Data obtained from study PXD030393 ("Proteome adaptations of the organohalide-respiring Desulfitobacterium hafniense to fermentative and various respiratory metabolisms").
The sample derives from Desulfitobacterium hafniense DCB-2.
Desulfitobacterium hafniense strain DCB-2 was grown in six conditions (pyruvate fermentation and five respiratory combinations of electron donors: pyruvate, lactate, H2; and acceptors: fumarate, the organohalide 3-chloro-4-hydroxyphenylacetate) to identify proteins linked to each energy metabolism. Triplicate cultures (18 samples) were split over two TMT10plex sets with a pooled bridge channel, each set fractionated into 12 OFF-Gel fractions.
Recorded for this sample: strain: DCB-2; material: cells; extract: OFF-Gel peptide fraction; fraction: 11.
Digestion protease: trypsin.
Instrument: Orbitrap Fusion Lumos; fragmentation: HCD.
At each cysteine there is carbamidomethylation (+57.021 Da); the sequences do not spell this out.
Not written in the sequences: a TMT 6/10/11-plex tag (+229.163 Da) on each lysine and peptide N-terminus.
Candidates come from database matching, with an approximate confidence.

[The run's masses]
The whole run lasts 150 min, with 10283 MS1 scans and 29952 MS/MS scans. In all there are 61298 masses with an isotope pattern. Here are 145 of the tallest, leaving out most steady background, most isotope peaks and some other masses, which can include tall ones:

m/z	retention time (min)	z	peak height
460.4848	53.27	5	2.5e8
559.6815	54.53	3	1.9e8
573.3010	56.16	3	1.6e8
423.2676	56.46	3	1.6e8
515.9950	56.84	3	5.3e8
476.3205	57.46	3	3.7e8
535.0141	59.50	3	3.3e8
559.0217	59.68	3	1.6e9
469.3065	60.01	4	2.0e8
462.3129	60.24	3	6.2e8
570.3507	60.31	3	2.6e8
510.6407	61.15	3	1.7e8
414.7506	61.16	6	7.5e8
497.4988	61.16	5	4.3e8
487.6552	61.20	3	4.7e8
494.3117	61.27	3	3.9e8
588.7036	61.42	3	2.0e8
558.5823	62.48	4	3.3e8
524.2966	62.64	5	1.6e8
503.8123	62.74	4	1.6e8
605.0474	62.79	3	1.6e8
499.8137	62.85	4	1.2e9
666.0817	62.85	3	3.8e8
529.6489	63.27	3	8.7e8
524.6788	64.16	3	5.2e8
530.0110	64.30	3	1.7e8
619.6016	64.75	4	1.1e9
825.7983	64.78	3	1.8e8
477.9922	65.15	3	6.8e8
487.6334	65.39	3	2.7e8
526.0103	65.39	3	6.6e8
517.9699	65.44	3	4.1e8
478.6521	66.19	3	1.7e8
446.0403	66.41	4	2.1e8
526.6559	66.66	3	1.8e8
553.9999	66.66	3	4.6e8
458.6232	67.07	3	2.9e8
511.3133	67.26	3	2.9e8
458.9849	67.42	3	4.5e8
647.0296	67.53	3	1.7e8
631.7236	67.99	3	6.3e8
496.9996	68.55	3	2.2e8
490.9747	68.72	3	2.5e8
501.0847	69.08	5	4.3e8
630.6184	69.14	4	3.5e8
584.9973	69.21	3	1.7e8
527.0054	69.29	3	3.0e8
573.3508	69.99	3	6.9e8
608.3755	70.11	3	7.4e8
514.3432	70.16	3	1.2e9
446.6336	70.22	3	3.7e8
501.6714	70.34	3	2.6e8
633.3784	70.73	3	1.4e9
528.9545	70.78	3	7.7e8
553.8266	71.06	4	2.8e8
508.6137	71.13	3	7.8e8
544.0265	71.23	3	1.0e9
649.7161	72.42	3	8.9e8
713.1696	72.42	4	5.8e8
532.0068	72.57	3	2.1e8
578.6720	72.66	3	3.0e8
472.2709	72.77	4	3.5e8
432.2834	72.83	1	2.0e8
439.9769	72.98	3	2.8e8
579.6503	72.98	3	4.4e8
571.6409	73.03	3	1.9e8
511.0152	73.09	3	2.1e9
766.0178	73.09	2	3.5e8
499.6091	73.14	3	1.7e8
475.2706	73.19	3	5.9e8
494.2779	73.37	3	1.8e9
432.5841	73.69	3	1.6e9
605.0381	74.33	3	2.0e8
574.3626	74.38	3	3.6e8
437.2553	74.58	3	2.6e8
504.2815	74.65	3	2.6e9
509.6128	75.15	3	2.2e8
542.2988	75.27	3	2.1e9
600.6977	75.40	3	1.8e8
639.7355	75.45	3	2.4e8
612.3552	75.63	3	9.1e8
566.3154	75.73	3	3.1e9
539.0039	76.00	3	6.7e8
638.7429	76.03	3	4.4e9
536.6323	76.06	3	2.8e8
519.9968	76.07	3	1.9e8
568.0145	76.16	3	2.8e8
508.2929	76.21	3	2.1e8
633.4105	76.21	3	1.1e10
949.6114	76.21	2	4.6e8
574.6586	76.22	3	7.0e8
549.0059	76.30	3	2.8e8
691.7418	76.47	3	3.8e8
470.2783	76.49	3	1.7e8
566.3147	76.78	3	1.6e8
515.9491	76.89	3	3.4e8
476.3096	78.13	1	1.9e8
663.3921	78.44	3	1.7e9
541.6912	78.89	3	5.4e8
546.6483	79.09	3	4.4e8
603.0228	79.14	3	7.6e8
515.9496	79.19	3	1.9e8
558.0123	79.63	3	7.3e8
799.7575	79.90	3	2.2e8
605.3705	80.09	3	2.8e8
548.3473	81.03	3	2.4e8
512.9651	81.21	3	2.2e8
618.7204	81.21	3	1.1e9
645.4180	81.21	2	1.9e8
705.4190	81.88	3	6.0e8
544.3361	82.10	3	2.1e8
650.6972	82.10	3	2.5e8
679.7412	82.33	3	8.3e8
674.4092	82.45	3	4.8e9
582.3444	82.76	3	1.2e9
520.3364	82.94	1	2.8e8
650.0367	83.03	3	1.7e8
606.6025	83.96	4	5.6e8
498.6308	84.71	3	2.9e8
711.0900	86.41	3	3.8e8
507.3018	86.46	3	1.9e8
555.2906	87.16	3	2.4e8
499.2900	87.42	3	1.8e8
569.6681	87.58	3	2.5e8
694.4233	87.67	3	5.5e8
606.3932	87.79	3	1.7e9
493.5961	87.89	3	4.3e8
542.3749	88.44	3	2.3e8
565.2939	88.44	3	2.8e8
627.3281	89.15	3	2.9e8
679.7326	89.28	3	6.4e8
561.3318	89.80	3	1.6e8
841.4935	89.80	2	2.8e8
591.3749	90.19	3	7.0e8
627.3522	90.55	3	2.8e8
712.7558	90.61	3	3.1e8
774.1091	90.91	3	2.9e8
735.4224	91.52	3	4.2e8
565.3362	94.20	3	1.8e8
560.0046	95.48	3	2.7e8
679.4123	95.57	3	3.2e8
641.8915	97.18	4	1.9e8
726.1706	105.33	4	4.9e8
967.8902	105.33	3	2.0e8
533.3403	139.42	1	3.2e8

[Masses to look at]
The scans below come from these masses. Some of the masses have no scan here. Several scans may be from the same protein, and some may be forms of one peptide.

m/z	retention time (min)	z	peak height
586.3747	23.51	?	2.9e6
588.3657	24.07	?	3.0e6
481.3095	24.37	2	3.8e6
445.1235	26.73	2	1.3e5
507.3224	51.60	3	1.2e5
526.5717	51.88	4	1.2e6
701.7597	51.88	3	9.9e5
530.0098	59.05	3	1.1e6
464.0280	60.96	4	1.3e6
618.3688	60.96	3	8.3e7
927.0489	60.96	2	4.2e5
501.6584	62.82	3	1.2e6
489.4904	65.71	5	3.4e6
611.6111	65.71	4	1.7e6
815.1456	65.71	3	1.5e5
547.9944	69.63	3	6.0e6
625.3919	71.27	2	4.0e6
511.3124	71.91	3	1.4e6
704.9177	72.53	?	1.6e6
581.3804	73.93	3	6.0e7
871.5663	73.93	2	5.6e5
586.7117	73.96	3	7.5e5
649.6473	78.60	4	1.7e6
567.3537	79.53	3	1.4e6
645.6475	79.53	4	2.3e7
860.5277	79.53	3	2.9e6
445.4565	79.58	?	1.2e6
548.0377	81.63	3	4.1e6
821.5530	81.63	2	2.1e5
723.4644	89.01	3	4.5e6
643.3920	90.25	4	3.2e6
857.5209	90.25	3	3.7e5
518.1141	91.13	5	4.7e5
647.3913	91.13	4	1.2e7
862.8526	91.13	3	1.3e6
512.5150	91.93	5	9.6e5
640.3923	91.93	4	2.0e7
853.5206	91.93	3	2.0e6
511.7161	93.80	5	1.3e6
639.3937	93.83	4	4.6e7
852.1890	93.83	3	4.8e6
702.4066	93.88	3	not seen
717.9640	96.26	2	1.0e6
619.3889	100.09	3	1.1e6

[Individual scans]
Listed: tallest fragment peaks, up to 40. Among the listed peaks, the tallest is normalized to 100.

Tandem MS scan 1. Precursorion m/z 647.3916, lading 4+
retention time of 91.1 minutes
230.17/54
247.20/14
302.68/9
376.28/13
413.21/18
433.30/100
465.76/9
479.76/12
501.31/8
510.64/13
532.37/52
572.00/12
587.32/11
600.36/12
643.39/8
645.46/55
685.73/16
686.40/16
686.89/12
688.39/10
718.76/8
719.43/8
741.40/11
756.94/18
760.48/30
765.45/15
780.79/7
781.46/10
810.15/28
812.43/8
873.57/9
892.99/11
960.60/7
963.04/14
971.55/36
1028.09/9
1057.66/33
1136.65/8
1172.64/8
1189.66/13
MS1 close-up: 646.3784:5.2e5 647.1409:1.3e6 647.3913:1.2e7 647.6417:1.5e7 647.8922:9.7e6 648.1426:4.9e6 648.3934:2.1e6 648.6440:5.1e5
Potential peptides:
1. W[Dioxidation]RPGAETLKPSLDLVGK (probable)
Protein: Alkyl hydroperoxide reductase C (Dhaf_0476, B8FTZ4)
Fragment matches:
376.28: y1
433.30: y2
532.37: y3
645.46: y4
760.48: y5
873.57: y6
960.60: y7
1057.66: y8
302.68: b2^2+
479.76: b6^2+
1172.64: b8
765.45: b9^2+
510.64: b9^3+
572.00: b11^3+
971.55: b13^2+
1028.09: b14^2+
685.73: b14^3+
718.76: b15^3+
587.32: b2-17
741.40: b4-17
812.43: b5-17
756.94: b9-17^2+
963.04: b13-17^2+
413.21: internal PSLD
230.17: whole tag

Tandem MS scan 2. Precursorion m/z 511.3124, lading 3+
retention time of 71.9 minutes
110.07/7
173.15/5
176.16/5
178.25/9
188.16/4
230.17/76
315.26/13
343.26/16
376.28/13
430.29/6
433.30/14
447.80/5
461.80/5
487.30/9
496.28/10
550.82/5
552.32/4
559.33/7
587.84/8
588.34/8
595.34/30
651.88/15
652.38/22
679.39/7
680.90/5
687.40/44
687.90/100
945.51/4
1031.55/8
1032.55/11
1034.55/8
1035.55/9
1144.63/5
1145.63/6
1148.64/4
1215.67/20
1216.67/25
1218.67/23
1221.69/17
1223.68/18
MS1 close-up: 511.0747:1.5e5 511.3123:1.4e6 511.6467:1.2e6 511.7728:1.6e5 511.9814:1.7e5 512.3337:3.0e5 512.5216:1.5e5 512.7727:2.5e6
Potential peptides: no confident match

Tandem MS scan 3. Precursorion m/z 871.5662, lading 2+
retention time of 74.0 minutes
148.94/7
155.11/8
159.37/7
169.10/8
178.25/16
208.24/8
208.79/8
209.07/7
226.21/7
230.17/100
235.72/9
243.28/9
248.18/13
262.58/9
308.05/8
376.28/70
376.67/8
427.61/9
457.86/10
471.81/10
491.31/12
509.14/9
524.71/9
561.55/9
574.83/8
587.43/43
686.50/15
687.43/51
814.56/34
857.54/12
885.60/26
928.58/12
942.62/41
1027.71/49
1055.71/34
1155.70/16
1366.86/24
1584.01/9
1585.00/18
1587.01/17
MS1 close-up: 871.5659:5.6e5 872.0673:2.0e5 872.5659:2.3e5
Potential peptides:
1. KVQAGLPVDK (secure)
Protein: non-specific serine/threonine protein kinase (Dhaf_3844, B8FS72)
Fragment matches:
376.28: y1
491.31: y2
687.43: y4
857.54: y6
928.58: y7
1155.70: y9
587.43: b1
686.50: b2
814.56: b3
885.60: b4
942.62: b5
471.81: b5^2+
1055.71: b6
1366.86: b9
1027.71: a6
230.17: whole tag

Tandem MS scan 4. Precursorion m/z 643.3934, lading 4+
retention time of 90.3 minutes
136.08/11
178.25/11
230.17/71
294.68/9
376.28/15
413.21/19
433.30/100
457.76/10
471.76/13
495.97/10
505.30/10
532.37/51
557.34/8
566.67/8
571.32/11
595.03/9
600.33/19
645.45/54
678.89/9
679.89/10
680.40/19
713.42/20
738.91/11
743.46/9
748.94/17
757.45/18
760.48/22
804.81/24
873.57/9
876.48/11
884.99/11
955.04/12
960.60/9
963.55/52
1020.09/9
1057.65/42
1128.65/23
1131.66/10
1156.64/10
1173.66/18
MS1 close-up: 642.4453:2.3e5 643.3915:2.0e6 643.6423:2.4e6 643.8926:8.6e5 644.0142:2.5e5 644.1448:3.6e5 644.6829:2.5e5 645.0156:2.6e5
Against scan 1, the neutral mass is about 15.99 Da lighter. The peaks in common include that scan's y1, y2, y3, y4, y5, y6, y7 and y8. Shifted by that mass, divided by the ion's charge: scan 1's b2^2+ to 294.68, b6^2+ to 471.76, b8 to 1156.64, b9^2+ to 757.45, b9^3+ to 505.30.
Potential peptides:
1. W[Oxidation]RPGAETLKPSLDLVGK (favoured)
Protein: Alkyl hydroperoxide reductase C (Dhaf_0476, B8FTZ4), if the peptide is right
Fragment matches:
376.28: y1
433.30: y2
532.37: y3
645.45: y4
760.48: y5
873.57: y6
960.60: y7
1057.65: y8
294.68: b2^2+
471.76: b6^2+
1156.64: b8
757.45: b9^2+
505.30: b9^3+
566.67: b11^3+
963.55: b13^2+
1020.09: b14^2+
680.40: b14^3+
713.42: b15^3+
743.46: y5-17
571.32: b2-17
748.94: b9-17^2+
955.04: b13-17^2+
1128.65: a8
413.21: internal PSLD
230.17: whole tag

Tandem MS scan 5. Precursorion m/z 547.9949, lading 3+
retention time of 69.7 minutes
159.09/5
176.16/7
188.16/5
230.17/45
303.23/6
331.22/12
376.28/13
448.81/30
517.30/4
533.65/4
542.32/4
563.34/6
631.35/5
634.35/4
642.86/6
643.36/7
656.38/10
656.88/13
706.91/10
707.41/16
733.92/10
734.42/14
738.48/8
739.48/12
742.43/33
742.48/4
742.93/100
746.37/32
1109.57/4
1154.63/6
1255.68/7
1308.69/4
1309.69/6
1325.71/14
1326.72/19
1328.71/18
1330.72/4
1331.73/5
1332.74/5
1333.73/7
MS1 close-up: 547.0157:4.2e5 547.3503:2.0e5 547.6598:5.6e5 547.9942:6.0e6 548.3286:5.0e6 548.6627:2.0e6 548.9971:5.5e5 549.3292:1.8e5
Potential peptides:
1. TWNDYKK (secure)
Protein: Transcriptional regulator, XRE family (Dhaf_4562, B8FWR5)
Fragment matches:
376.28: y1
448.81: y3^2+
563.34: y5^2+
656.38: y6^2+
331.22: b1
517.30: b2
631.35: b3
746.37: b4
303.23: a1
542.32: parent-17^3+
159.09: W immonium
230.17: whole tag
656.88: y6^2+ isotope

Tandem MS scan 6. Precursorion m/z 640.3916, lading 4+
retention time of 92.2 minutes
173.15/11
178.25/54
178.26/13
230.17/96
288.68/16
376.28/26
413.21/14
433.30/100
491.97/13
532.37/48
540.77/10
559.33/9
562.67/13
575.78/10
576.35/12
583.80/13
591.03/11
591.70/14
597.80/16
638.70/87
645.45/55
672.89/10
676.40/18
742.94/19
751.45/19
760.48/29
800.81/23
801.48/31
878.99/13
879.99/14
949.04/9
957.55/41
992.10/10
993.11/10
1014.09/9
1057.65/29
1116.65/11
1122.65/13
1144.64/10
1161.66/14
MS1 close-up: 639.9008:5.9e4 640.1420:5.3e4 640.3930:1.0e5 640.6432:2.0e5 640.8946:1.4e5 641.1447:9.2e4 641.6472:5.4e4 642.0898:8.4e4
Against scan 1, this peptide measures about 28.00 Da lighter. Recurring here: scan 1's y1, y2, y3, y4, y5 and y8. Moved by the same mass, divided by the ion's charge: that scan's b2^2+ to 288.68, b8 to 1144.64, b9^2+ to 751.45, b11^3+ to 562.67, b13^2+ to 957.55.
Potential peptides:
1. W[Trp->Kynurenin]RPGAETLKPSLDLVGK (probable)
Protein: Alkyl hydroperoxide reductase C (Dhaf_0476, B8FTZ4)
Fragment matches:
376.28: y1
433.30: y2
532.37: y3
645.45: y4
760.48: y5
1057.65: y8
992.10: y15^2+
576.35: b2
288.68: b2^2+
1144.64: b8
751.45: b9^2+
562.67: b11^3+
957.55: b13^2+
638.70: b13^3+
1014.09: b14^2+
676.40: b14^3+
559.33: b2-17
742.94: b9-17^2+
949.04: b13-17^2+
1116.65: a8
413.21: internal PSLD
230.17: whole tag

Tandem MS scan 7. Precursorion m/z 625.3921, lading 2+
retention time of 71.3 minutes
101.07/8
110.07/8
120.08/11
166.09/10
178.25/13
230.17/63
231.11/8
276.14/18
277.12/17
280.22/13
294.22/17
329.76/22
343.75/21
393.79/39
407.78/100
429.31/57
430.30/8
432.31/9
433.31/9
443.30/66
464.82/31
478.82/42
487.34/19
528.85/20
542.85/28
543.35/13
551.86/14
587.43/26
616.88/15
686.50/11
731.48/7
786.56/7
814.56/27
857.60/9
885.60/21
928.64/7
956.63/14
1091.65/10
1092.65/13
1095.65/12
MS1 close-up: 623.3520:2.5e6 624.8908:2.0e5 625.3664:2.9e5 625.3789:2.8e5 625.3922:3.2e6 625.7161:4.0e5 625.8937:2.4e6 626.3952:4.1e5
Potential peptides:
1. KVQAAQF (secure)
Protein: Alkyl hydroperoxide reductase C (Dhaf_0476, B8FTZ4)
Fragment matches:
166.09: y1
587.43: b1
686.50: b2
814.56: b3
885.60: b4
443.30: b4^2+
956.63: b5
478.82: b5^2+
542.85: b6^2+
276.14: y2-18
277.12: y2-17
786.56: a3
857.60: a4
928.64: a5
616.88: parent-17^2+
101.07: Q immonium
120.08: F immonium
230.17: whole tag

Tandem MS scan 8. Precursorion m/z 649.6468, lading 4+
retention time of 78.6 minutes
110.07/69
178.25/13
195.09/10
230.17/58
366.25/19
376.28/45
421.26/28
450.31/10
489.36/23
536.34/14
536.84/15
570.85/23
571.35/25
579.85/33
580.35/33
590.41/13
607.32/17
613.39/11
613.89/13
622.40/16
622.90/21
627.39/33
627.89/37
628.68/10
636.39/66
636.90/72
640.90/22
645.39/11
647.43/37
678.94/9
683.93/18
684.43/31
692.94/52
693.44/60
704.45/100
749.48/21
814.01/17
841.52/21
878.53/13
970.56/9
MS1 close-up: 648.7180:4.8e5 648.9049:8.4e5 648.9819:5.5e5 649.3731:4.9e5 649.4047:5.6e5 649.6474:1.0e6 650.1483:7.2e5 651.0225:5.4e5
Potential peptides:
1. SGKP[Oxidation]VQSLIIQEHGGTLK (favoured)
Protein: Altronate dehydratase (Dhaf_3275, B8G2E3), if the peptide is right
Fragment matches:
376.28: y1
489.36: y2
590.41: y3
647.43: y4
704.45: y5
841.52: y6
421.26: y6^2+
970.56: y7
366.25: b3^2+
536.34: b6^2+
579.85: b7^2+
636.39: b8^2+
692.94: b9^2+
749.48: b10^2+
570.85: b7-18^2+
627.39: b8-18^2+
683.93: b9-18^2+
645.39: parent-17^4+
195.09: internal HG
110.07: H immonium
230.17: whole tag
536.84: b6^2+ isotope
571.35: b7-18^2+ isotope
580.35: b7^2+ isotope
627.89: b8-18^2+ isotope
636.90: b8^2+ isotope
693.44: b9^2+ isotope

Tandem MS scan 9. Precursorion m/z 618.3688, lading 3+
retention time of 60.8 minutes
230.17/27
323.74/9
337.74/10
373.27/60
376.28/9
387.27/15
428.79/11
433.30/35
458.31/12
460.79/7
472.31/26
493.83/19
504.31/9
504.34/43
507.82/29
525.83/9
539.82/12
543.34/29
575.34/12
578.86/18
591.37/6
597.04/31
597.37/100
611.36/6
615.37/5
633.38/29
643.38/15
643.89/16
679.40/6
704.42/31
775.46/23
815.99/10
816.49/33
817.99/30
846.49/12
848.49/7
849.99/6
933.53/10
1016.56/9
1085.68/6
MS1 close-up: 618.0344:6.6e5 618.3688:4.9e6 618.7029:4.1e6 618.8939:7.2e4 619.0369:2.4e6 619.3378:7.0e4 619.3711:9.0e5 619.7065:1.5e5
Potential peptides:
1. KSVM[Oxidation]SAAAEAGK (secure)
Protein: Basic membrane lipoprotein (Dhaf_2259, B8FSS9)
Fragment matches:
376.28: y1
433.30: y2
504.34: y3
633.38: y4
704.42: y5
775.46: y6
846.49: y7
933.53: y8
337.74: b2^2+
387.27: b3^2+
460.79: b4^2+
504.31: b5^2+
539.82: b6^2+
575.34: b7^2+
615.37: y4-18
1016.56: y9-64
1085.68: b7-64
597.04: parent-64^3+
230.17: whole tag

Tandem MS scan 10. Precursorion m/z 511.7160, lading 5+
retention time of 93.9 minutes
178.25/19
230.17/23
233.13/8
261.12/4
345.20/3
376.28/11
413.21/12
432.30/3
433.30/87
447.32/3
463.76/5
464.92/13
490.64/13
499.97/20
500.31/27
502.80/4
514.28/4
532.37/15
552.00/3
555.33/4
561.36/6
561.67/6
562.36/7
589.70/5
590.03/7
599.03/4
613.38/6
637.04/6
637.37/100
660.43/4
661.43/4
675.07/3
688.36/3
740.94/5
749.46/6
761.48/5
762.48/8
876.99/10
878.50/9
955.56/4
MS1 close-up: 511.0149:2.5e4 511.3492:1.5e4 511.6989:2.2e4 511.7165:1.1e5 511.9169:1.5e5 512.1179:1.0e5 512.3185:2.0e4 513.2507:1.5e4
Relative to scan 6, the neutral mass is about 3.99 Da lighter. Recurring here: that scan's y1, y2 and y3. Moved by the same mass, divided by the ion's charge: scan 6's b9^2+ to 749.46, b13^2+ to 955.56, b13^3+ to 637.37, b14^3+ to 675.07.
Potential peptides:
1. WRPGAETLKPSLDLVGK (secure)
Protein: Alkyl hydroperoxide reductase C (Dhaf_0476, B8FTZ4)
Fragment matches:
376.28: y1
433.30: y2
532.37: y3
463.76: b6^2+
514.28: b7^2+
749.46: b9^2+
499.97: b9^3+
599.03: b12^3+
955.56: b13^2+
637.37: b13^3+
675.07: b14^3+
555.33: b2-17
740.94: b9-17^2+
413.21: internal PSLD
230.17: whole tag
500.31: b9^3+ isotope

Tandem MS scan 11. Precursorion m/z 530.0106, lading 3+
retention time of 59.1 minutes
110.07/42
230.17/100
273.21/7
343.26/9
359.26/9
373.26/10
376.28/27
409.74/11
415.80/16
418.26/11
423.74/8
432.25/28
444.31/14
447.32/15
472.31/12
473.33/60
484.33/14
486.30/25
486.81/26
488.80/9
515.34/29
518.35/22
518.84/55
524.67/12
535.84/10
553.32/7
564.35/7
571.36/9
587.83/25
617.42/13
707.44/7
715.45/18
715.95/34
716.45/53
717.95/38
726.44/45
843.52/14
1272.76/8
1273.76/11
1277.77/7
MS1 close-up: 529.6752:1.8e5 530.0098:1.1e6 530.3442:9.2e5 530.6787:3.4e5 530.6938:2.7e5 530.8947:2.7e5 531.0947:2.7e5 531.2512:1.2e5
Potential peptides:
1. AKSPEVAAK (secure)
Protein: Altronate dehydratase (Dhaf_3275, B8G2E3)
Fragment matches:
376.28: y1
447.32: y2
518.35: y3
617.42: y4
843.52: y6
373.26: b3^2+
486.30: b5^2+
535.84: b6^2+
571.36: b7^2+
273.21: a1
230.17: whole tag
486.81: b5^2+ isotope

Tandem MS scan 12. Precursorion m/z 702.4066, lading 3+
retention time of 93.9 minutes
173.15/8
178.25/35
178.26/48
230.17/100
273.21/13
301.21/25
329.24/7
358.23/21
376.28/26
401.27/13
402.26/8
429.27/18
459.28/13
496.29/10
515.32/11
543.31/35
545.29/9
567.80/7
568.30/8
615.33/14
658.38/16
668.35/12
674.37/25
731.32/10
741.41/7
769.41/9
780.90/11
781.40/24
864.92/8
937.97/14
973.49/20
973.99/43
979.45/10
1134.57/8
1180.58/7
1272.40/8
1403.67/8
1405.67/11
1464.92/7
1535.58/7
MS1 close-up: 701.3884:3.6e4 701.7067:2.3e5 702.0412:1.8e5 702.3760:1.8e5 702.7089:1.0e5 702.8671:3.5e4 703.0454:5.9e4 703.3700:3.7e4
Potential peptides: none found

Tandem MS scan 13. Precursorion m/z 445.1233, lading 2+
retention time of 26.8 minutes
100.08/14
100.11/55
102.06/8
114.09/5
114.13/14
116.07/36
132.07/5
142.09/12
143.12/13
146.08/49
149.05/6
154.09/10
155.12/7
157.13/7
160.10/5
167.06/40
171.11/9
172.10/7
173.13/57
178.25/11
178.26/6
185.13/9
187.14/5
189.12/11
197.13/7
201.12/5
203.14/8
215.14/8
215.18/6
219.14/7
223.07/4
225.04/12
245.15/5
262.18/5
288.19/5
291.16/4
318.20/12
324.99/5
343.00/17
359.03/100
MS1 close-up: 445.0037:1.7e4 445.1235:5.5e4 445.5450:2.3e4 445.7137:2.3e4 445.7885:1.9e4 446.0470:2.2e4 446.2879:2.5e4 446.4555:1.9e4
Potential peptides: no reliable match

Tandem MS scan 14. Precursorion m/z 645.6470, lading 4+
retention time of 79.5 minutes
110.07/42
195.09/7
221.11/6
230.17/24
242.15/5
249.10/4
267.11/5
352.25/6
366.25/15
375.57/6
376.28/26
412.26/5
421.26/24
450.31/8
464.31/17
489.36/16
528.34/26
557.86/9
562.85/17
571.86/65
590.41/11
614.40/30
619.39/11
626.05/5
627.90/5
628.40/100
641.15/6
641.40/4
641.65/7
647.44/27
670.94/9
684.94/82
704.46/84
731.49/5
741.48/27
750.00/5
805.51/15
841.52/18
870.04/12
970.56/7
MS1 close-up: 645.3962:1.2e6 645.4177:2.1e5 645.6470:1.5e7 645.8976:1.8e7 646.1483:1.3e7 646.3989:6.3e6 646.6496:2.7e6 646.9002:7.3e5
Potential peptides:
1. SGKPVQSLIIQEHGGTLK (secure)
Protein: Altronate dehydratase (Dhaf_3275, B8G2E3)
Fragment matches:
376.28: y1
489.36: y2
590.41: y3
647.44: y4
704.46: y5
841.52: y6
421.26: y6^2+
970.56: y7
731.49: b3
366.25: b3^2+
464.31: b5^2+
528.34: b6^2+
571.86: b7^2+
628.40: b8^2+
684.94: b9^2+
741.48: b10^2+
805.51: b11^2+
870.04: b12^2+
626.05: b13^3+
412.26: y6-18^2+
562.85: b7-18^2+
619.39: b8-18^2+
641.15: parent-18^4+
641.40: parent-17^4+
195.09: internal HG
242.15: internal IQ
249.10: internal EH-18
267.11: internal EH
110.07: H immonium
230.17: whole tag
641.65: parent-17^4+ isotope

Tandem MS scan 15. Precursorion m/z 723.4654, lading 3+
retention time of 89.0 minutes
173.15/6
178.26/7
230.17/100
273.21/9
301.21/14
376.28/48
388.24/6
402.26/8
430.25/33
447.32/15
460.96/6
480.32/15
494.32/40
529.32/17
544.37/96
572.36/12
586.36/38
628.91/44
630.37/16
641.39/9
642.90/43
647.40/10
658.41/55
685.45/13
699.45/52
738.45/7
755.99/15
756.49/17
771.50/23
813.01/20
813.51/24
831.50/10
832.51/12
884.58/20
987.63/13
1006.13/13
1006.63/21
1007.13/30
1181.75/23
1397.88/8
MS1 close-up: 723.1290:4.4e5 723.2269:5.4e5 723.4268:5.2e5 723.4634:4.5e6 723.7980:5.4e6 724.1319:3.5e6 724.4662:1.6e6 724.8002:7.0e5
Potential peptides:
1. AEVTKPSILINPAK (secure)
Protein: 4Fe-4S ferredoxin iron-sulfur binding domain protein (Dhaf_3470, B8FQ27)
Fragment matches:
376.28: y1
447.32: y2
544.37: y3
658.41: y4
771.50: y5
884.58: y6
1181.75: y9
301.21: b1
430.25: b2
529.32: b3
630.37: b4
987.63: b5
494.32: b5^2+
586.36: b7^2+
642.90: b8^2+
1397.88: b9
699.45: b9^2+
755.99: b10^2+
813.01: b11^2+
641.39: y4-17
273.21: a1
402.26: a2
230.17: whole tag
756.49: b10^2+ isotope
813.51: b11^2+ isotope

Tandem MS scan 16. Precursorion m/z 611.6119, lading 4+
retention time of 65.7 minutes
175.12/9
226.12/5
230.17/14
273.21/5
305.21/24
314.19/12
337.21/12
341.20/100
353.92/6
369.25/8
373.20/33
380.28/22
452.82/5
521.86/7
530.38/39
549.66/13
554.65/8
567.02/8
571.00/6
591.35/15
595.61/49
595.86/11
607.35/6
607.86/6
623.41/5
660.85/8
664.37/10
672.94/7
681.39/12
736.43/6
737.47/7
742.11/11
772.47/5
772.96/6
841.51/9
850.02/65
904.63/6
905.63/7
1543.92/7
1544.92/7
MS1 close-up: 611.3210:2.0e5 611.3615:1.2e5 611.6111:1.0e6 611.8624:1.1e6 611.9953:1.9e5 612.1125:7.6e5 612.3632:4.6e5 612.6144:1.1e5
Potential peptides:
1. RPM[Oxidation]DPQEVADGLKKR (probable)
Protein: Malate dehydrogenase (Oxaloacetate-decarboxylating) (NADP(+)) (Dhaf_3085, B8G047)
Fragment matches:
175.12: y1
530.38: y5^2+
353.92: y5^3+
623.41: y7^2+
672.94: y8^2+
737.47: y9^2+
850.02: y11^2+
567.02: y11^3+
373.20: b4^2+
521.86: y5-17^2+
841.51: y11-17^2+
681.39: b4-64
595.61: parent-64^4+
607.35: parent-17^4+
230.17: whole tag
595.86: parent-64^4+ isotope

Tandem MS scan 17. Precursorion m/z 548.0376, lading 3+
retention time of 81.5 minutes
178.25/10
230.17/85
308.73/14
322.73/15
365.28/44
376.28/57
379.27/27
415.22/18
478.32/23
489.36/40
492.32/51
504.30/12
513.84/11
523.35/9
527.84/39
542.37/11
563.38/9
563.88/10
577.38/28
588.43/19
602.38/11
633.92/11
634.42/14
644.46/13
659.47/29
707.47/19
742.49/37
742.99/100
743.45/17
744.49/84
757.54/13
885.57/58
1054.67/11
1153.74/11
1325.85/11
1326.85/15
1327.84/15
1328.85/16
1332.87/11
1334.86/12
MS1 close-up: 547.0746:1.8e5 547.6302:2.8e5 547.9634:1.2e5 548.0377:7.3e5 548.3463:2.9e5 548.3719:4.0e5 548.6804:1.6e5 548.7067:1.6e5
Potential peptides:
1. GKLPEAVLK (secure)
Protein: Arsenite-activated ATPase ArsA (Dhaf_1189, B8G132)
Fragment matches:
376.28: y1
489.36: y2
588.43: y3
659.47: y4
885.57: y6
644.46: b2
322.73: b2^2+
757.54: b3
379.27: b3^2+
492.32: b5^2+
1054.67: b6
527.84: b6^2+
1153.74: b7
577.38: b7^2+
633.92: b8^2+
230.17: whole tag
634.42: b8^2+ isotope

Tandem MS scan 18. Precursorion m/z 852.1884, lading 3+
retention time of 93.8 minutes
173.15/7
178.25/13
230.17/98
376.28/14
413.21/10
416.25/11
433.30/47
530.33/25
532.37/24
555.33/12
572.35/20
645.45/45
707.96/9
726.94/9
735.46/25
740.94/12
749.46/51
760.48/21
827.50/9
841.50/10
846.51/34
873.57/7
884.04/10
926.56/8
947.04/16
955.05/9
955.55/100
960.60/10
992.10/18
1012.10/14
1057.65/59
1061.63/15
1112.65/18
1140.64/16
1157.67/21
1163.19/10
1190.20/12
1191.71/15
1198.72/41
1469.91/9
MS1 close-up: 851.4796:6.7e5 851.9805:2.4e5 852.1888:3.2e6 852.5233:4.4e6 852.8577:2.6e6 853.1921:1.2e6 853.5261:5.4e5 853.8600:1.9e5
Same neutral mass as scan 10, in a different charge state and at about the same time. Shared peaks include that scan's b9^2+, b13^2+, y1, y2 and y3.
Potential peptides:
1. WRPGAETLKPSLDLVGK (secure)
Protein: Alkyl hydroperoxide reductase C (Dhaf_0476, B8FTZ4)
Fragment matches:
376.28: y1
433.30: y2
532.37: y3
645.45: y4
760.48: y5
873.57: y6
960.60: y7
1057.65: y8
707.96: y9^2+
992.10: y15^2+
416.25: b1
572.35: b2
1140.64: b8
749.46: b9^2+
841.50: b11^2+
955.55: b13^2+
1012.10: b14^2+
1061.63: b15^2+
555.33: b2-17
740.94: b9-17^2+
947.04: b13-17^2+
1112.65: a8
846.51: parent-17^3+
413.21: internal PSLD
230.17: whole tag

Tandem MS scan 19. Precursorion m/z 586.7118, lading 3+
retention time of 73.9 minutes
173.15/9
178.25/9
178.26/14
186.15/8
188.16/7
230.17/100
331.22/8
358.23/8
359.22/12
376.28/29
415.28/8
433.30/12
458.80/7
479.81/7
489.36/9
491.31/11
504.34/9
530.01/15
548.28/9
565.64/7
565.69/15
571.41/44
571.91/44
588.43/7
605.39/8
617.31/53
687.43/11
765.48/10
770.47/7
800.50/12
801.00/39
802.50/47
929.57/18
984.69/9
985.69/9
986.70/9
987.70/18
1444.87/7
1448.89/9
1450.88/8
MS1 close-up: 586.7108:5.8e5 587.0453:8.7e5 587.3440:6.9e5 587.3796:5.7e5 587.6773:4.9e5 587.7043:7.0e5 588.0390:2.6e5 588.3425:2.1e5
Potential peptides:
1. QGSDPVKVLK (probable)
Protein: Dak phosphatase (Dhaf_3837, B8FS65)
Fragment matches:
376.28: y1
489.36: y2
588.43: y3
571.41: y6^2+
358.23: b1
617.31: b4
230.17: whole tag
571.91: y6^2+ isotope

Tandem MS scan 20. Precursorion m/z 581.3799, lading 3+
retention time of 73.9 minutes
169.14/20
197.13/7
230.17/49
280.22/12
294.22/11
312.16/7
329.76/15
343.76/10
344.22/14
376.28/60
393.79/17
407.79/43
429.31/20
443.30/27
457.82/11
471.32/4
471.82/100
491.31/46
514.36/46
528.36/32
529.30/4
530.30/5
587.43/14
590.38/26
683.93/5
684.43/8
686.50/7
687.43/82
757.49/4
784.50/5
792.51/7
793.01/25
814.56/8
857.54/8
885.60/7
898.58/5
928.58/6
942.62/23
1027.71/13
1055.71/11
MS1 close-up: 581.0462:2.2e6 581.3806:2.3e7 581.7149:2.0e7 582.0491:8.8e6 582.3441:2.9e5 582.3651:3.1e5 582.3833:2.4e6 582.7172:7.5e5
The same neutral mass as scan 3, in a different charge state and at about the same time. Recurring here: scan 3's b5, b5^2+, b6, y1, y2, y4, y6 and y7.
Potential peptides:
1. KVQAGLPVDK (secure)
Protein: non-specific serine/threonine protein kinase (Dhaf_3844, B8FS72)
Fragment matches:
376.28: y1
491.31: y2
590.38: y3
687.43: y4
344.22: y4^2+
857.54: y6
928.58: y7
587.43: b1
294.22: b1^2+
686.50: b2
343.76: b2^2+
814.56: b3
407.79: b3^2+
885.60: b4
443.30: b4^2+
942.62: b5
471.82: b5^2+
1055.71: b6
528.36: b6^2+
683.93: b9^2+
1027.71: a6
169.14: internal PV-28
197.13: internal PV
312.16: internal PVD
230.17: whole tag

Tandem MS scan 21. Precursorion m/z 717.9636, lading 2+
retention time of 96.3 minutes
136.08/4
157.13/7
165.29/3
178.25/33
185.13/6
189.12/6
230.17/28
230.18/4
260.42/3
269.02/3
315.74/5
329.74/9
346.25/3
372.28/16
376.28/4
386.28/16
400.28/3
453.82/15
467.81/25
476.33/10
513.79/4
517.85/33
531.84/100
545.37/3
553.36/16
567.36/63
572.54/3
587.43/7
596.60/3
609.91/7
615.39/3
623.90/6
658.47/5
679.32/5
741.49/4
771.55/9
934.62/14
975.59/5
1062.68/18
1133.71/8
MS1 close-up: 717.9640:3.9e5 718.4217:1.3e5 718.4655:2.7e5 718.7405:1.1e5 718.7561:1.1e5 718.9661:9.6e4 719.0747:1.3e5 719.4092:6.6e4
Potential peptides:
1. KALYQALAV (probable)
Protein: Shikimate dehydrogenase (NADP(+)) (aroE, B8FQ94)
Fragment matches:
189.12: y2
587.43: b1
658.47: b2
771.55: b3
934.62: b4
467.81: b4^2+
1062.68: b5
531.84: b5^2+
1133.71: b6
567.36: b6^2+
623.90: b7^2+
615.39: b7-17^2+
157.13: internal AL-28
185.13: internal AL
136.08: Y immonium
230.17: whole tag

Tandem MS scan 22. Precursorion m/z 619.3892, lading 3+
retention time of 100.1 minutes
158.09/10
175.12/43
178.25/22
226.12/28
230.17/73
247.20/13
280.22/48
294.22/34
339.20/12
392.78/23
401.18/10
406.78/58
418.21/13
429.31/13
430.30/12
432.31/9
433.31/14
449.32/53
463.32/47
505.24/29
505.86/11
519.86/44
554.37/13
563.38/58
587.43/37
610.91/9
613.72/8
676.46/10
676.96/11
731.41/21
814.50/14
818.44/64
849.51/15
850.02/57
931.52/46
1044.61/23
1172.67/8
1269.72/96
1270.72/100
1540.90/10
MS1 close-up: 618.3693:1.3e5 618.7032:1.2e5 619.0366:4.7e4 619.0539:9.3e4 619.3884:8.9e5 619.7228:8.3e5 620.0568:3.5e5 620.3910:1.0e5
Potential peptides:
1. KPQLLSLLSGGER (secure)
Protein: Chromosome partition protein Smc (smc, Q24U48)
Fragment matches:
175.12: y1
418.21: y4
505.24: y5
731.41: y7
818.44: y8
931.52: y9
1044.61: y10
1172.67: y11
1269.72: y12
587.43: b1
294.22: b1^2+
406.78: b3^2+
463.32: b4^2+
519.86: b5^2+
563.38: b6^2+
676.46: b8^2+
158.09: y1-17
401.18: y4-17
554.37: b6-18^2+
610.91: b7-18^2+
613.72: parent-17^3+
226.12: internal PQ
339.20: internal PQL
230.17: whole tag
676.96: b8^2+ isotope
1270.72: y12 isotope

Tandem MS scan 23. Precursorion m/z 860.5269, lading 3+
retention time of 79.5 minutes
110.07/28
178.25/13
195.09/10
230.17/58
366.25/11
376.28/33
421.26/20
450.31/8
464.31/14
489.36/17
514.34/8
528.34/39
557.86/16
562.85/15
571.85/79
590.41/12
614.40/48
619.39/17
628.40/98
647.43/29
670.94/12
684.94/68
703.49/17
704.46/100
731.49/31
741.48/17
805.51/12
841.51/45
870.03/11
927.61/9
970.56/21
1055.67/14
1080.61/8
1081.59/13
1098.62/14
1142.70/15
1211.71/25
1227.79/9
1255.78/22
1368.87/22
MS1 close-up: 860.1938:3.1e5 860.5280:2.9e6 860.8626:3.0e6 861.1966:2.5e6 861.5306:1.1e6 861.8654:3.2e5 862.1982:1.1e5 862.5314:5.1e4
Same neutral mass as scan 14, in a different charge state and at about the same time. Shared peaks include scan 14's y1, y2, y3, y4, y5, y6, y6^2+ and y7.
Potential peptides:
1. SGKPVQSLIIQEHGGTLK (secure)
Protein: Altronate dehydratase (Dhaf_3275, B8G2E3)
Fragment matches:
376.28: y1
489.36: y2
590.41: y3
647.43: y4
704.46: y5
841.51: y6
421.26: y6^2+
970.56: y7
1098.62: y8
1211.71: y9
731.49: b3
366.25: b3^2+
927.61: b5
464.31: b5^2+
1055.67: b6
528.34: b6^2+
1142.70: b7
571.85: b7^2+
1255.78: b8
628.40: b8^2+
1368.87: b9
684.94: b9^2+
741.48: b10^2+
805.51: b11^2+
870.03: b12^2+
1080.61: y8-18
1081.59: y8-17
562.85: b7-18^2+
619.39: b8-18^2+
703.49: a3
1227.79: a8
195.09: internal HG
110.07: H immonium
230.17: whole tag

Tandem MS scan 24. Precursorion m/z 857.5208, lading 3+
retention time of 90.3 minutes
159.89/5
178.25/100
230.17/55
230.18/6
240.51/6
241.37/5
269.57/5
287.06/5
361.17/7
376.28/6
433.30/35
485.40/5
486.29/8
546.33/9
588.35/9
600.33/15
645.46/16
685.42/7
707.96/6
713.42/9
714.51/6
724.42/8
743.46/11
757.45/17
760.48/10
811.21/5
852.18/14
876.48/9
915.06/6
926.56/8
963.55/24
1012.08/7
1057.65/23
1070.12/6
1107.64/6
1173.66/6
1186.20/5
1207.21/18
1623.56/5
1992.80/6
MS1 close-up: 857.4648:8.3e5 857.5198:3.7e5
Against scan 10, the neutral mass is about 16.00 Da heavier. Recurring here: scan 10's y1 and y2. Shifted by that mass, divided by the ion's charge: scan 10's b9^2+ to 757.45, b13^2+ to 963.55.
Potential peptides:
1. W[Oxidation]RPGAETLKPSLDLVGK (uncertain)
2. WRP[Oxidation]GAETLKPSLDLVGK (outside chance)
Protein: Alkyl hydroperoxide reductase C (Dhaf_0476, B8FTZ4), if the peptide is right
Fragment matches, taking the likeliest candidate:
376.28: y1
433.30: y2
645.46: y4
760.48: y5
1057.65: y8
707.96: y9^2+
915.06: y13^2+
588.35: b2
757.45: b9^2+
963.55: b13^2+
743.46: y5-17
230.17: whole tag

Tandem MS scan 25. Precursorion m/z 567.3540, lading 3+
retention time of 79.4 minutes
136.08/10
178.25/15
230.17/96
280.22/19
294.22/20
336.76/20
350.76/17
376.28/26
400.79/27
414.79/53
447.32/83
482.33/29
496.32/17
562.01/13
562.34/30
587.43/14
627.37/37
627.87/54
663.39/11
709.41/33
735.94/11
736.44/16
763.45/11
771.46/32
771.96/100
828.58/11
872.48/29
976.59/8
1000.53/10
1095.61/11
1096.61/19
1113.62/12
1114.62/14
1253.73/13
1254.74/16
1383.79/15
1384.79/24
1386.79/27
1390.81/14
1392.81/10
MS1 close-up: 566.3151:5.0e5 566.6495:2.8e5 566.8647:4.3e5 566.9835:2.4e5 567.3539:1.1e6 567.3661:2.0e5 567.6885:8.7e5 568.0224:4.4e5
Potential peptides:
1. KLQYFDAK (secure)
Protein: Transcriptional regulator, TetR family (Dhaf_4675, B8FXS1)
Fragment matches:
376.28: y1
447.32: y2
562.34: y3
709.41: y4
872.48: y5
1000.53: y6
1113.62: y7
587.43: b1
294.22: b1^2+
350.76: b2^2+
828.58: b3
414.79: b3^2+
496.32: b4^2+
1253.73: b6
627.37: b6^2+
1095.61: y7-18
136.08: Y immonium
230.17: whole tag
627.87: b6^2+ isotope
1114.62: y7 isotope
1254.74: b6 isotope

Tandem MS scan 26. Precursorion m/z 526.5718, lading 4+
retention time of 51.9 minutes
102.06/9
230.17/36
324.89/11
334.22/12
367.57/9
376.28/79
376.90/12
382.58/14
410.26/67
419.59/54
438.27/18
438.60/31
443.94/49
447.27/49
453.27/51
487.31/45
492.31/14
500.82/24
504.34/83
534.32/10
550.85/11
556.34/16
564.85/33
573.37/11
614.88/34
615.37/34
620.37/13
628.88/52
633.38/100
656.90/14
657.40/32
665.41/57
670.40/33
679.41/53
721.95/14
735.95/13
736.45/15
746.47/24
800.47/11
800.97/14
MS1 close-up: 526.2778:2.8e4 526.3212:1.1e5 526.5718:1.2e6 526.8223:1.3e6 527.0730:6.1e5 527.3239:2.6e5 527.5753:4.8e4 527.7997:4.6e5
Potential peptides:
1. KRQEQQTLEQK (secure)
Protein: Chromosome partition protein Smc (smc, Q24U48)
Fragment matches:
376.28: y1
504.34: y2
633.38: y3
746.47: y4
500.82: b4^2+
334.22: b4^3+
564.85: b5^2+
376.90: b5^3+
628.88: b6^2+
419.59: b6^3+
679.41: b7^2+
453.27: b7^3+
735.95: b8^2+
800.47: b9^2+
487.31: y2-17
615.37: y3-18
492.31: b4-17^2+
556.34: b5-17^2+
620.37: b6-17^2+
670.40: b7-18^2+
102.06: E immonium
230.17: whole tag
736.45: b8^2+ isotope
800.97: b9^2+ isotope

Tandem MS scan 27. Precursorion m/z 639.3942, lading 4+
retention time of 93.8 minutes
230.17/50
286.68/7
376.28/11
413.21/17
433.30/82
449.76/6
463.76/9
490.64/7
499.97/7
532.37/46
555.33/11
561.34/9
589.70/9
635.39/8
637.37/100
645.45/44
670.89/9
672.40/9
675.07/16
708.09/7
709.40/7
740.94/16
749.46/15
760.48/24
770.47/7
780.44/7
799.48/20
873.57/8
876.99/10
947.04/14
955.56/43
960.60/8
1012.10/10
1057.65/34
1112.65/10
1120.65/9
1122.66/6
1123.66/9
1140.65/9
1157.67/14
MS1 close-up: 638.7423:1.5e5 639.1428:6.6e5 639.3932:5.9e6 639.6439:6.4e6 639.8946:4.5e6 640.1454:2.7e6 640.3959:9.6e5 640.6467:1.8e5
The same neutral mass as scan 10, in a different charge state and at about the same time. The peaks in common include scan 10's b9^2+, b9^3+, b13^2+, b13^3+, b14^3+, y1, y2 and y3.
Potential peptides:
1. WRPGAETLKPSLDLVGK (secure)
Protein: Alkyl hydroperoxide reductase C (Dhaf_0476, B8FTZ4)
Fragment matches:
376.28: y1
433.30: y2
532.37: y3
645.45: y4
760.48: y5
873.57: y6
960.60: y7
1057.65: y8
286.68: b2^2+
463.76: b6^2+
1140.65: b8
749.46: b9^2+
499.97: b9^3+
561.34: b11^3+
955.56: b13^2+
637.37: b13^3+
1012.10: b14^2+
675.07: b14^3+
708.09: b15^3+
555.33: b2-17
709.40: b4-17
780.44: b5-17
740.94: b9-17^2+
947.04: b13-17^2+
1112.65: a8
413.21: internal PSLD
230.17: whole tag

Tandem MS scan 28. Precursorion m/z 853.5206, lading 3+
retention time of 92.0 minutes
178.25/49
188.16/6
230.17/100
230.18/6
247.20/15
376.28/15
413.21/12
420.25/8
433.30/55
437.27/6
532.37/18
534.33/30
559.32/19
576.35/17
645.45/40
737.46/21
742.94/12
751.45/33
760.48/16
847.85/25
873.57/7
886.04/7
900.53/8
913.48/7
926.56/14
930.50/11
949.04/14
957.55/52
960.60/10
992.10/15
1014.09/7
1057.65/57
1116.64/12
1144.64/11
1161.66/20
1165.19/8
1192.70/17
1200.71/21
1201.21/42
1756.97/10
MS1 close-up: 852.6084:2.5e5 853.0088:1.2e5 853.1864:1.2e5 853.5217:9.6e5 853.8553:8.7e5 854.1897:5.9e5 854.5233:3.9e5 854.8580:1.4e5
The same neutral mass as scan 6, at another charge and at about the same time. The peaks in common include scan 6's b14^2+, y1, y2, y3, y4, y5, y8 and y15^2+.
Potential peptides:
1. W[Trp->Kynurenin]RPGAETLKPSLDLVGK (probable)
Protein: Alkyl hydroperoxide reductase C (Dhaf_0476, B8FTZ4)
Fragment matches:
376.28: y1
433.30: y2
532.37: y3
645.45: y4
760.48: y5
873.57: y6
960.60: y7
1057.65: y8
992.10: y15^2+
420.25: b1
576.35: b2
930.50: b6
1144.64: b8
751.45: b9^2+
957.55: b13^2+
1014.09: b14^2+
559.32: b2-17
913.48: b6-17
742.94: b9-17^2+
949.04: b13-17^2+
1116.64: a8
847.85: parent-17^3+
413.21: internal PSLD
230.17: whole tag

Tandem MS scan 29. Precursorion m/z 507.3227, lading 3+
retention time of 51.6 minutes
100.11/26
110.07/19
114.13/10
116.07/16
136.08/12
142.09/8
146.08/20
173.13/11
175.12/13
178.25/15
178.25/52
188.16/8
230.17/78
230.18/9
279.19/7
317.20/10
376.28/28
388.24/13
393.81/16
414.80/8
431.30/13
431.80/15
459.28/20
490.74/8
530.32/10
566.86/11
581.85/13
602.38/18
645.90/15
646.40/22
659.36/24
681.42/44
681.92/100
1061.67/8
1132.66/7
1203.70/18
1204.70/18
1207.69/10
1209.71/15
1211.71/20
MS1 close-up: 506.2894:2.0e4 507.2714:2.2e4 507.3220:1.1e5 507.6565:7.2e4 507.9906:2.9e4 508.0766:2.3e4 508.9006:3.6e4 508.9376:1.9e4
Potential peptides:
1. SAAAEAGKK (secure)
Protein: Basic membrane lipoprotein (Dhaf_2259, B8FSS9)
Fragment matches:
376.28: y1
431.30: y4^2+
1061.67: y6
566.86: y7^2+
602.38: y8^2+
317.20: b1
388.24: b2
459.28: b3
530.32: b4
659.36: b5
230.17: whole tag

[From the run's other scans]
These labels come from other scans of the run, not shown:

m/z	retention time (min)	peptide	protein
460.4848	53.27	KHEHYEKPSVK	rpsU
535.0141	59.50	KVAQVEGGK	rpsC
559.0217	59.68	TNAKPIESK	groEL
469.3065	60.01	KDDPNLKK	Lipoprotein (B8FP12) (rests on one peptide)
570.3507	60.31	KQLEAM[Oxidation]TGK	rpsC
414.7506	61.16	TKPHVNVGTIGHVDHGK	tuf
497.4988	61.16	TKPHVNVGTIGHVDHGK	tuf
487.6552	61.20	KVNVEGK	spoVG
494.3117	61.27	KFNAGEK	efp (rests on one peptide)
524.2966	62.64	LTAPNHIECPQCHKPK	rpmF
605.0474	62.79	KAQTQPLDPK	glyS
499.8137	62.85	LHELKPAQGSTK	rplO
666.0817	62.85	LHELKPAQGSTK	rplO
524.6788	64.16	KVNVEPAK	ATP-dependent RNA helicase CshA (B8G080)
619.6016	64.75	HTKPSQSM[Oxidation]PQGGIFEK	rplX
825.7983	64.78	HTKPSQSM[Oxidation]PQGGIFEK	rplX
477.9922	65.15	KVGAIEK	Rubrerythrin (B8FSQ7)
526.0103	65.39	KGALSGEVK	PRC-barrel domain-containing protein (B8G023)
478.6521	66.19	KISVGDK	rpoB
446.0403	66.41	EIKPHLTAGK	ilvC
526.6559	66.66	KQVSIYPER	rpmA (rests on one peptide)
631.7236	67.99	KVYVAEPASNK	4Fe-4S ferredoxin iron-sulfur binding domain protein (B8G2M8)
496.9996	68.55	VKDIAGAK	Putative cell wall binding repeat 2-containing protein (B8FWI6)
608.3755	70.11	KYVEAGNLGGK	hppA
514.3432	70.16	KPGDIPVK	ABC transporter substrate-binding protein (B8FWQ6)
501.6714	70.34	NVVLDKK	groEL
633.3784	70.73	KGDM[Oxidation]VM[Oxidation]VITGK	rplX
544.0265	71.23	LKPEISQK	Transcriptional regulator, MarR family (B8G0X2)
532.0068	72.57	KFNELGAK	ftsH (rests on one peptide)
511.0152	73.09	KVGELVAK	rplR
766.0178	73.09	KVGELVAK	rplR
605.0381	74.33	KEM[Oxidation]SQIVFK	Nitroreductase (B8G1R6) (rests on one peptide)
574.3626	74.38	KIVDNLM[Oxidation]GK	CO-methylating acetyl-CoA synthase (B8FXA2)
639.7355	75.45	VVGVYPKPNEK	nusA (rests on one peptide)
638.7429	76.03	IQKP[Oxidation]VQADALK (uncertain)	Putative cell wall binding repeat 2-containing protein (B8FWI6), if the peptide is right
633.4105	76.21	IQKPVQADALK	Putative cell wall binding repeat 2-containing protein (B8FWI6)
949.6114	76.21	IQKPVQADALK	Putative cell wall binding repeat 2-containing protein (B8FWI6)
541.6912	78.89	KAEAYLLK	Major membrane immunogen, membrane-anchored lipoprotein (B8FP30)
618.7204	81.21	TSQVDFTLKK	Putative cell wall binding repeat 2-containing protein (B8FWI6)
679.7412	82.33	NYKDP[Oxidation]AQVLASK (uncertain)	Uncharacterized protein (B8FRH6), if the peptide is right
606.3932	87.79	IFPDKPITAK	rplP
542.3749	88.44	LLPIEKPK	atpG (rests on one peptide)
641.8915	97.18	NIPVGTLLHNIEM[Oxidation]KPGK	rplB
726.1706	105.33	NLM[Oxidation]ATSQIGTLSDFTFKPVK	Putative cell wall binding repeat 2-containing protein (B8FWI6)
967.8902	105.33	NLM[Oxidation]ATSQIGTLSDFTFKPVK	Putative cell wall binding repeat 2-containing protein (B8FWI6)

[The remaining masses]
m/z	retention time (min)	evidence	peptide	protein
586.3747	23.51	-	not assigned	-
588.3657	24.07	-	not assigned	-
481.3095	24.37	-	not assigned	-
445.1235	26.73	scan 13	not assigned	-
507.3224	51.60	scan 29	SAAAEAGKK	Basic membrane lipoprotein (B8FSS9)
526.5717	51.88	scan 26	KRQEQQTLEQK	smc
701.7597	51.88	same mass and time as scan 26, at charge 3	KRQEQQTLEQK	smc
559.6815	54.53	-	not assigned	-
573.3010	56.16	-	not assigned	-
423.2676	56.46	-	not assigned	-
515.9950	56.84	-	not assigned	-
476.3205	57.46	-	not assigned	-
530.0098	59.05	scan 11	AKSPEVAAK	Altronate dehydratase (B8G2E3)
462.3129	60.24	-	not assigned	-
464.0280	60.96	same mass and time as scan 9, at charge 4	KSVM[Oxidation]SAAAEAGK	Basic membrane lipoprotein (B8FSS9)
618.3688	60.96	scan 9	KSVM[Oxidation]SAAAEAGK	Basic membrane lipoprotein (B8FSS9)
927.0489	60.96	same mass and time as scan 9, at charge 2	KSVM[Oxidation]SAAAEAGK	Basic membrane lipoprotein (B8FSS9)
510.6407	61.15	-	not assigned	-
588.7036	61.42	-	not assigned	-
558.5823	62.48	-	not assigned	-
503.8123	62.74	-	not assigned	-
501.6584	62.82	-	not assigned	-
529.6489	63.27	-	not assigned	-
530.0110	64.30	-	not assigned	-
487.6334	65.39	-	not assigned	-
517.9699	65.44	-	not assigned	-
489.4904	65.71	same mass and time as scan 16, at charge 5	RPM[Oxidation]DPQEVADGLKKR	Malate dehydrogenase (Oxaloacetate-decarboxylating) (NADP(+)) (B8G047)
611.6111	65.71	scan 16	RPM[Oxidation]DPQEVADGLKKR	Malate dehydrogenase (Oxaloacetate-decarboxylating) (NADP(+)) (B8G047)
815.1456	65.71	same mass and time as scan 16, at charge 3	RPM[Oxidation]DPQEVADGLKKR	Malate dehydrogenase (Oxaloacetate-decarboxylating) (NADP(+)) (B8G047)
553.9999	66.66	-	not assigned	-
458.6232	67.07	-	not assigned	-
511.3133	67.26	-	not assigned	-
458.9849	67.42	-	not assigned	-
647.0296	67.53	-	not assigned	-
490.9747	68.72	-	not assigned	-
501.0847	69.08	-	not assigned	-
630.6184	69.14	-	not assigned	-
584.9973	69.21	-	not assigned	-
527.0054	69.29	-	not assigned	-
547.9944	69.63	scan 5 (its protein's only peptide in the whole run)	TWNDYKK	Transcriptional regulator, XRE family (B8FWR5) (rests on one peptide)
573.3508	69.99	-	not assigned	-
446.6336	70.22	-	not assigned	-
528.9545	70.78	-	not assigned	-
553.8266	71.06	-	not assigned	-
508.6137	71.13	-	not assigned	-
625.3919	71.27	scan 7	KVQAAQF	Alkyl hydroperoxide reductase C (B8FTZ4)
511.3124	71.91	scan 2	not assigned	-
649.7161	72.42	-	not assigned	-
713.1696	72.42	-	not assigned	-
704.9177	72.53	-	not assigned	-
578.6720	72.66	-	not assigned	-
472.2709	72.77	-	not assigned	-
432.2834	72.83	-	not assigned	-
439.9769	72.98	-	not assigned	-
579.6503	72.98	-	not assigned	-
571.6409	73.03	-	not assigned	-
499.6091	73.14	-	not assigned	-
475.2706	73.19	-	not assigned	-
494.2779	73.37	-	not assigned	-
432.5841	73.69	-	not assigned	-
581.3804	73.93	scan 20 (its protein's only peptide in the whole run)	KVQAGLPVDK	non-specific serine/threonine protein kinase (B8FS72) (rests on one peptide)
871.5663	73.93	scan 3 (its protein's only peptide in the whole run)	KVQAGLPVDK	non-specific serine/threonine protein kinase (B8FS72) (rests on one peptide)
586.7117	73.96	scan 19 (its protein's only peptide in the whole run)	QGSDPVKVLK	Dak phosphatase (B8FS65) (rests on one peptide)
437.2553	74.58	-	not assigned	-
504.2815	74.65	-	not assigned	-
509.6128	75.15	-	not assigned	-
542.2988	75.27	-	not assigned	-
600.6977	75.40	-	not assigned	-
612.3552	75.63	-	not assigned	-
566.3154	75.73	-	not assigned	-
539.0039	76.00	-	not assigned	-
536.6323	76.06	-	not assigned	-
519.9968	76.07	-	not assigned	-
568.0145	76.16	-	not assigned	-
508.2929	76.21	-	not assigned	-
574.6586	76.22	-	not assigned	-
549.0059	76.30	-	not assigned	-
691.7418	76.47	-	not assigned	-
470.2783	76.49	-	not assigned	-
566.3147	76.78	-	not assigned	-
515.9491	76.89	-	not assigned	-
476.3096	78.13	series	probably a PEG-type polymer or detergent, one of a series 44.026 Da apart in neutral mass	-
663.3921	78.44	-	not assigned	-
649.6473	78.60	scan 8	SGKP[Oxidation]VQSLIIQEHGGTLK (uncertain)	Altronate dehydratase (B8G2E3), if the peptide is right
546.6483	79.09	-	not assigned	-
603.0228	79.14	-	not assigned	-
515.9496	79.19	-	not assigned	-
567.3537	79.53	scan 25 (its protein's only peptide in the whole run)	KLQYFDAK	Transcriptional regulator, TetR family (B8FXS1) (rests on one peptide)
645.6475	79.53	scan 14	SGKPVQSLIIQEHGGTLK	Altronate dehydratase (B8G2E3)
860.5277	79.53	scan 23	SGKPVQSLIIQEHGGTLK	Altronate dehydratase (B8G2E3)
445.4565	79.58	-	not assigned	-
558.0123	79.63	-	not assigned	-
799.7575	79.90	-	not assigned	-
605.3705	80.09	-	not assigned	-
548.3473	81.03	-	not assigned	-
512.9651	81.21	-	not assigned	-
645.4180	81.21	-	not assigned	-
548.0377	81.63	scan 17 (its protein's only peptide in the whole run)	GKLPEAVLK	Arsenite-activated ATPase ArsA (B8G132) (rests on one peptide)
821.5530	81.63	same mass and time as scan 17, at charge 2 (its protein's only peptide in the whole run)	GKLPEAVLK	Arsenite-activated ATPase ArsA (B8G132) (rests on one peptide)
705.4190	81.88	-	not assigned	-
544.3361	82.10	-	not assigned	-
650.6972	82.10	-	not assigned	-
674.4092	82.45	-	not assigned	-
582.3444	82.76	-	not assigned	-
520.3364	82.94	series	probably a PEG-type polymer or detergent, one of a series 44.026 Da apart in neutral mass	-
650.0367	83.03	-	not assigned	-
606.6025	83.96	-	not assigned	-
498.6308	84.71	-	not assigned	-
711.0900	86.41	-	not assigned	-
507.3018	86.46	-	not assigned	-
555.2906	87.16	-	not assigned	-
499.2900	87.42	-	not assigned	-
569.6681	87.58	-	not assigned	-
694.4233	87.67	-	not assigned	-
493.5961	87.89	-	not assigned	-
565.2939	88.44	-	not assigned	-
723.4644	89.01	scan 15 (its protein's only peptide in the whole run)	AEVTKPSILINPAK	4Fe-4S ferredoxin iron-sulfur binding domain protein (B8FQ27) (rests on one peptide)
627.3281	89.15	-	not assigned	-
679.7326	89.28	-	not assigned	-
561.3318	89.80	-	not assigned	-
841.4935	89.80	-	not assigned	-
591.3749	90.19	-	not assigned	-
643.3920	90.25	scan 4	W[Oxidation]RPGAETLKPSLDLVGK (uncertain)	Alkyl hydroperoxide reductase C (B8FTZ4), if the peptide is right
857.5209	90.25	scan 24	W[Oxidation]RPGAETLKPSLDLVGK (uncertain)	Alkyl hydroperoxide reductase C (B8FTZ4), if the peptide is right
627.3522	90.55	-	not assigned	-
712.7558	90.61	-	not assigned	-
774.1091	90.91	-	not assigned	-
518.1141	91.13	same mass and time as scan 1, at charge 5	W[Dioxidation]RPGAETLKPSLDLVGK	Alkyl hydroperoxide reductase C (B8FTZ4)
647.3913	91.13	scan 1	W[Dioxidation]RPGAETLKPSLDLVGK	Alkyl hydroperoxide reductase C (B8FTZ4)
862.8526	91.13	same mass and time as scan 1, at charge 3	W[Dioxidation]RPGAETLKPSLDLVGK	Alkyl hydroperoxide reductase C (B8FTZ4)
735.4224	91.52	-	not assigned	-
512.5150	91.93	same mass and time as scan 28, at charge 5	W[Trp->Kynurenin]RPGAETLKPSLDLVGK	Alkyl hydroperoxide reductase C (B8FTZ4)
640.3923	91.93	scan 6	W[Trp->Kynurenin]RPGAETLKPSLDLVGK	Alkyl hydroperoxide reductase C (B8FTZ4)
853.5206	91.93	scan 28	W[Trp->Kynurenin]RPGAETLKPSLDLVGK	Alkyl hydroperoxide reductase C (B8FTZ4)
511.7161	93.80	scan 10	WRPGAETLKPSLDLVGK	Alkyl hydroperoxide reductase C (B8FTZ4)
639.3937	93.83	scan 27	WRPGAETLKPSLDLVGK	Alkyl hydroperoxide reductase C (B8FTZ4)
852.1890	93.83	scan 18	WRPGAETLKPSLDLVGK	Alkyl hydroperoxide reductase C (B8FTZ4)
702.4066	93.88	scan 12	not assigned	-
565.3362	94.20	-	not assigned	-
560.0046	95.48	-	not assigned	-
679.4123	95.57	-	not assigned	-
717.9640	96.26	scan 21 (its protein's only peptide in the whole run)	KALYQALAV	aroE (rests on one peptide)
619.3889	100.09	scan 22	KPQLLSLLSGGER	smc
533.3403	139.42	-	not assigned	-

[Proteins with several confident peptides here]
- Scans 1, 6, 7, 10, 18, 27 and 28: 2 peptides of Alkyl hydroperoxide reductase C (Dhaf_0476, B8FTZ4). These scans cover residues 151-157 and 170-186 of its 187 residues. Scans 4 and 24 may belong here too.
- Scans 9 and 29: 2 peptides of Basic membrane lipoprotein (Dhaf_2259, B8FSS9). These scans cover residues 253-265 of its 394 residues.
- Scans 11, 14 and 23: 2 peptides of Altronate dehydratase (Dhaf_3275, B8G2E3). These scans cover residues 99-116 and 199-207 of its 385 residues. Scan 8 may belong here too.
- Scans 22 and 26: 2 peptides of Chromosome partition protein Smc (smc, Q24U48). These scans cover residues 924-934 and 1092-1104 of its 1198 residues.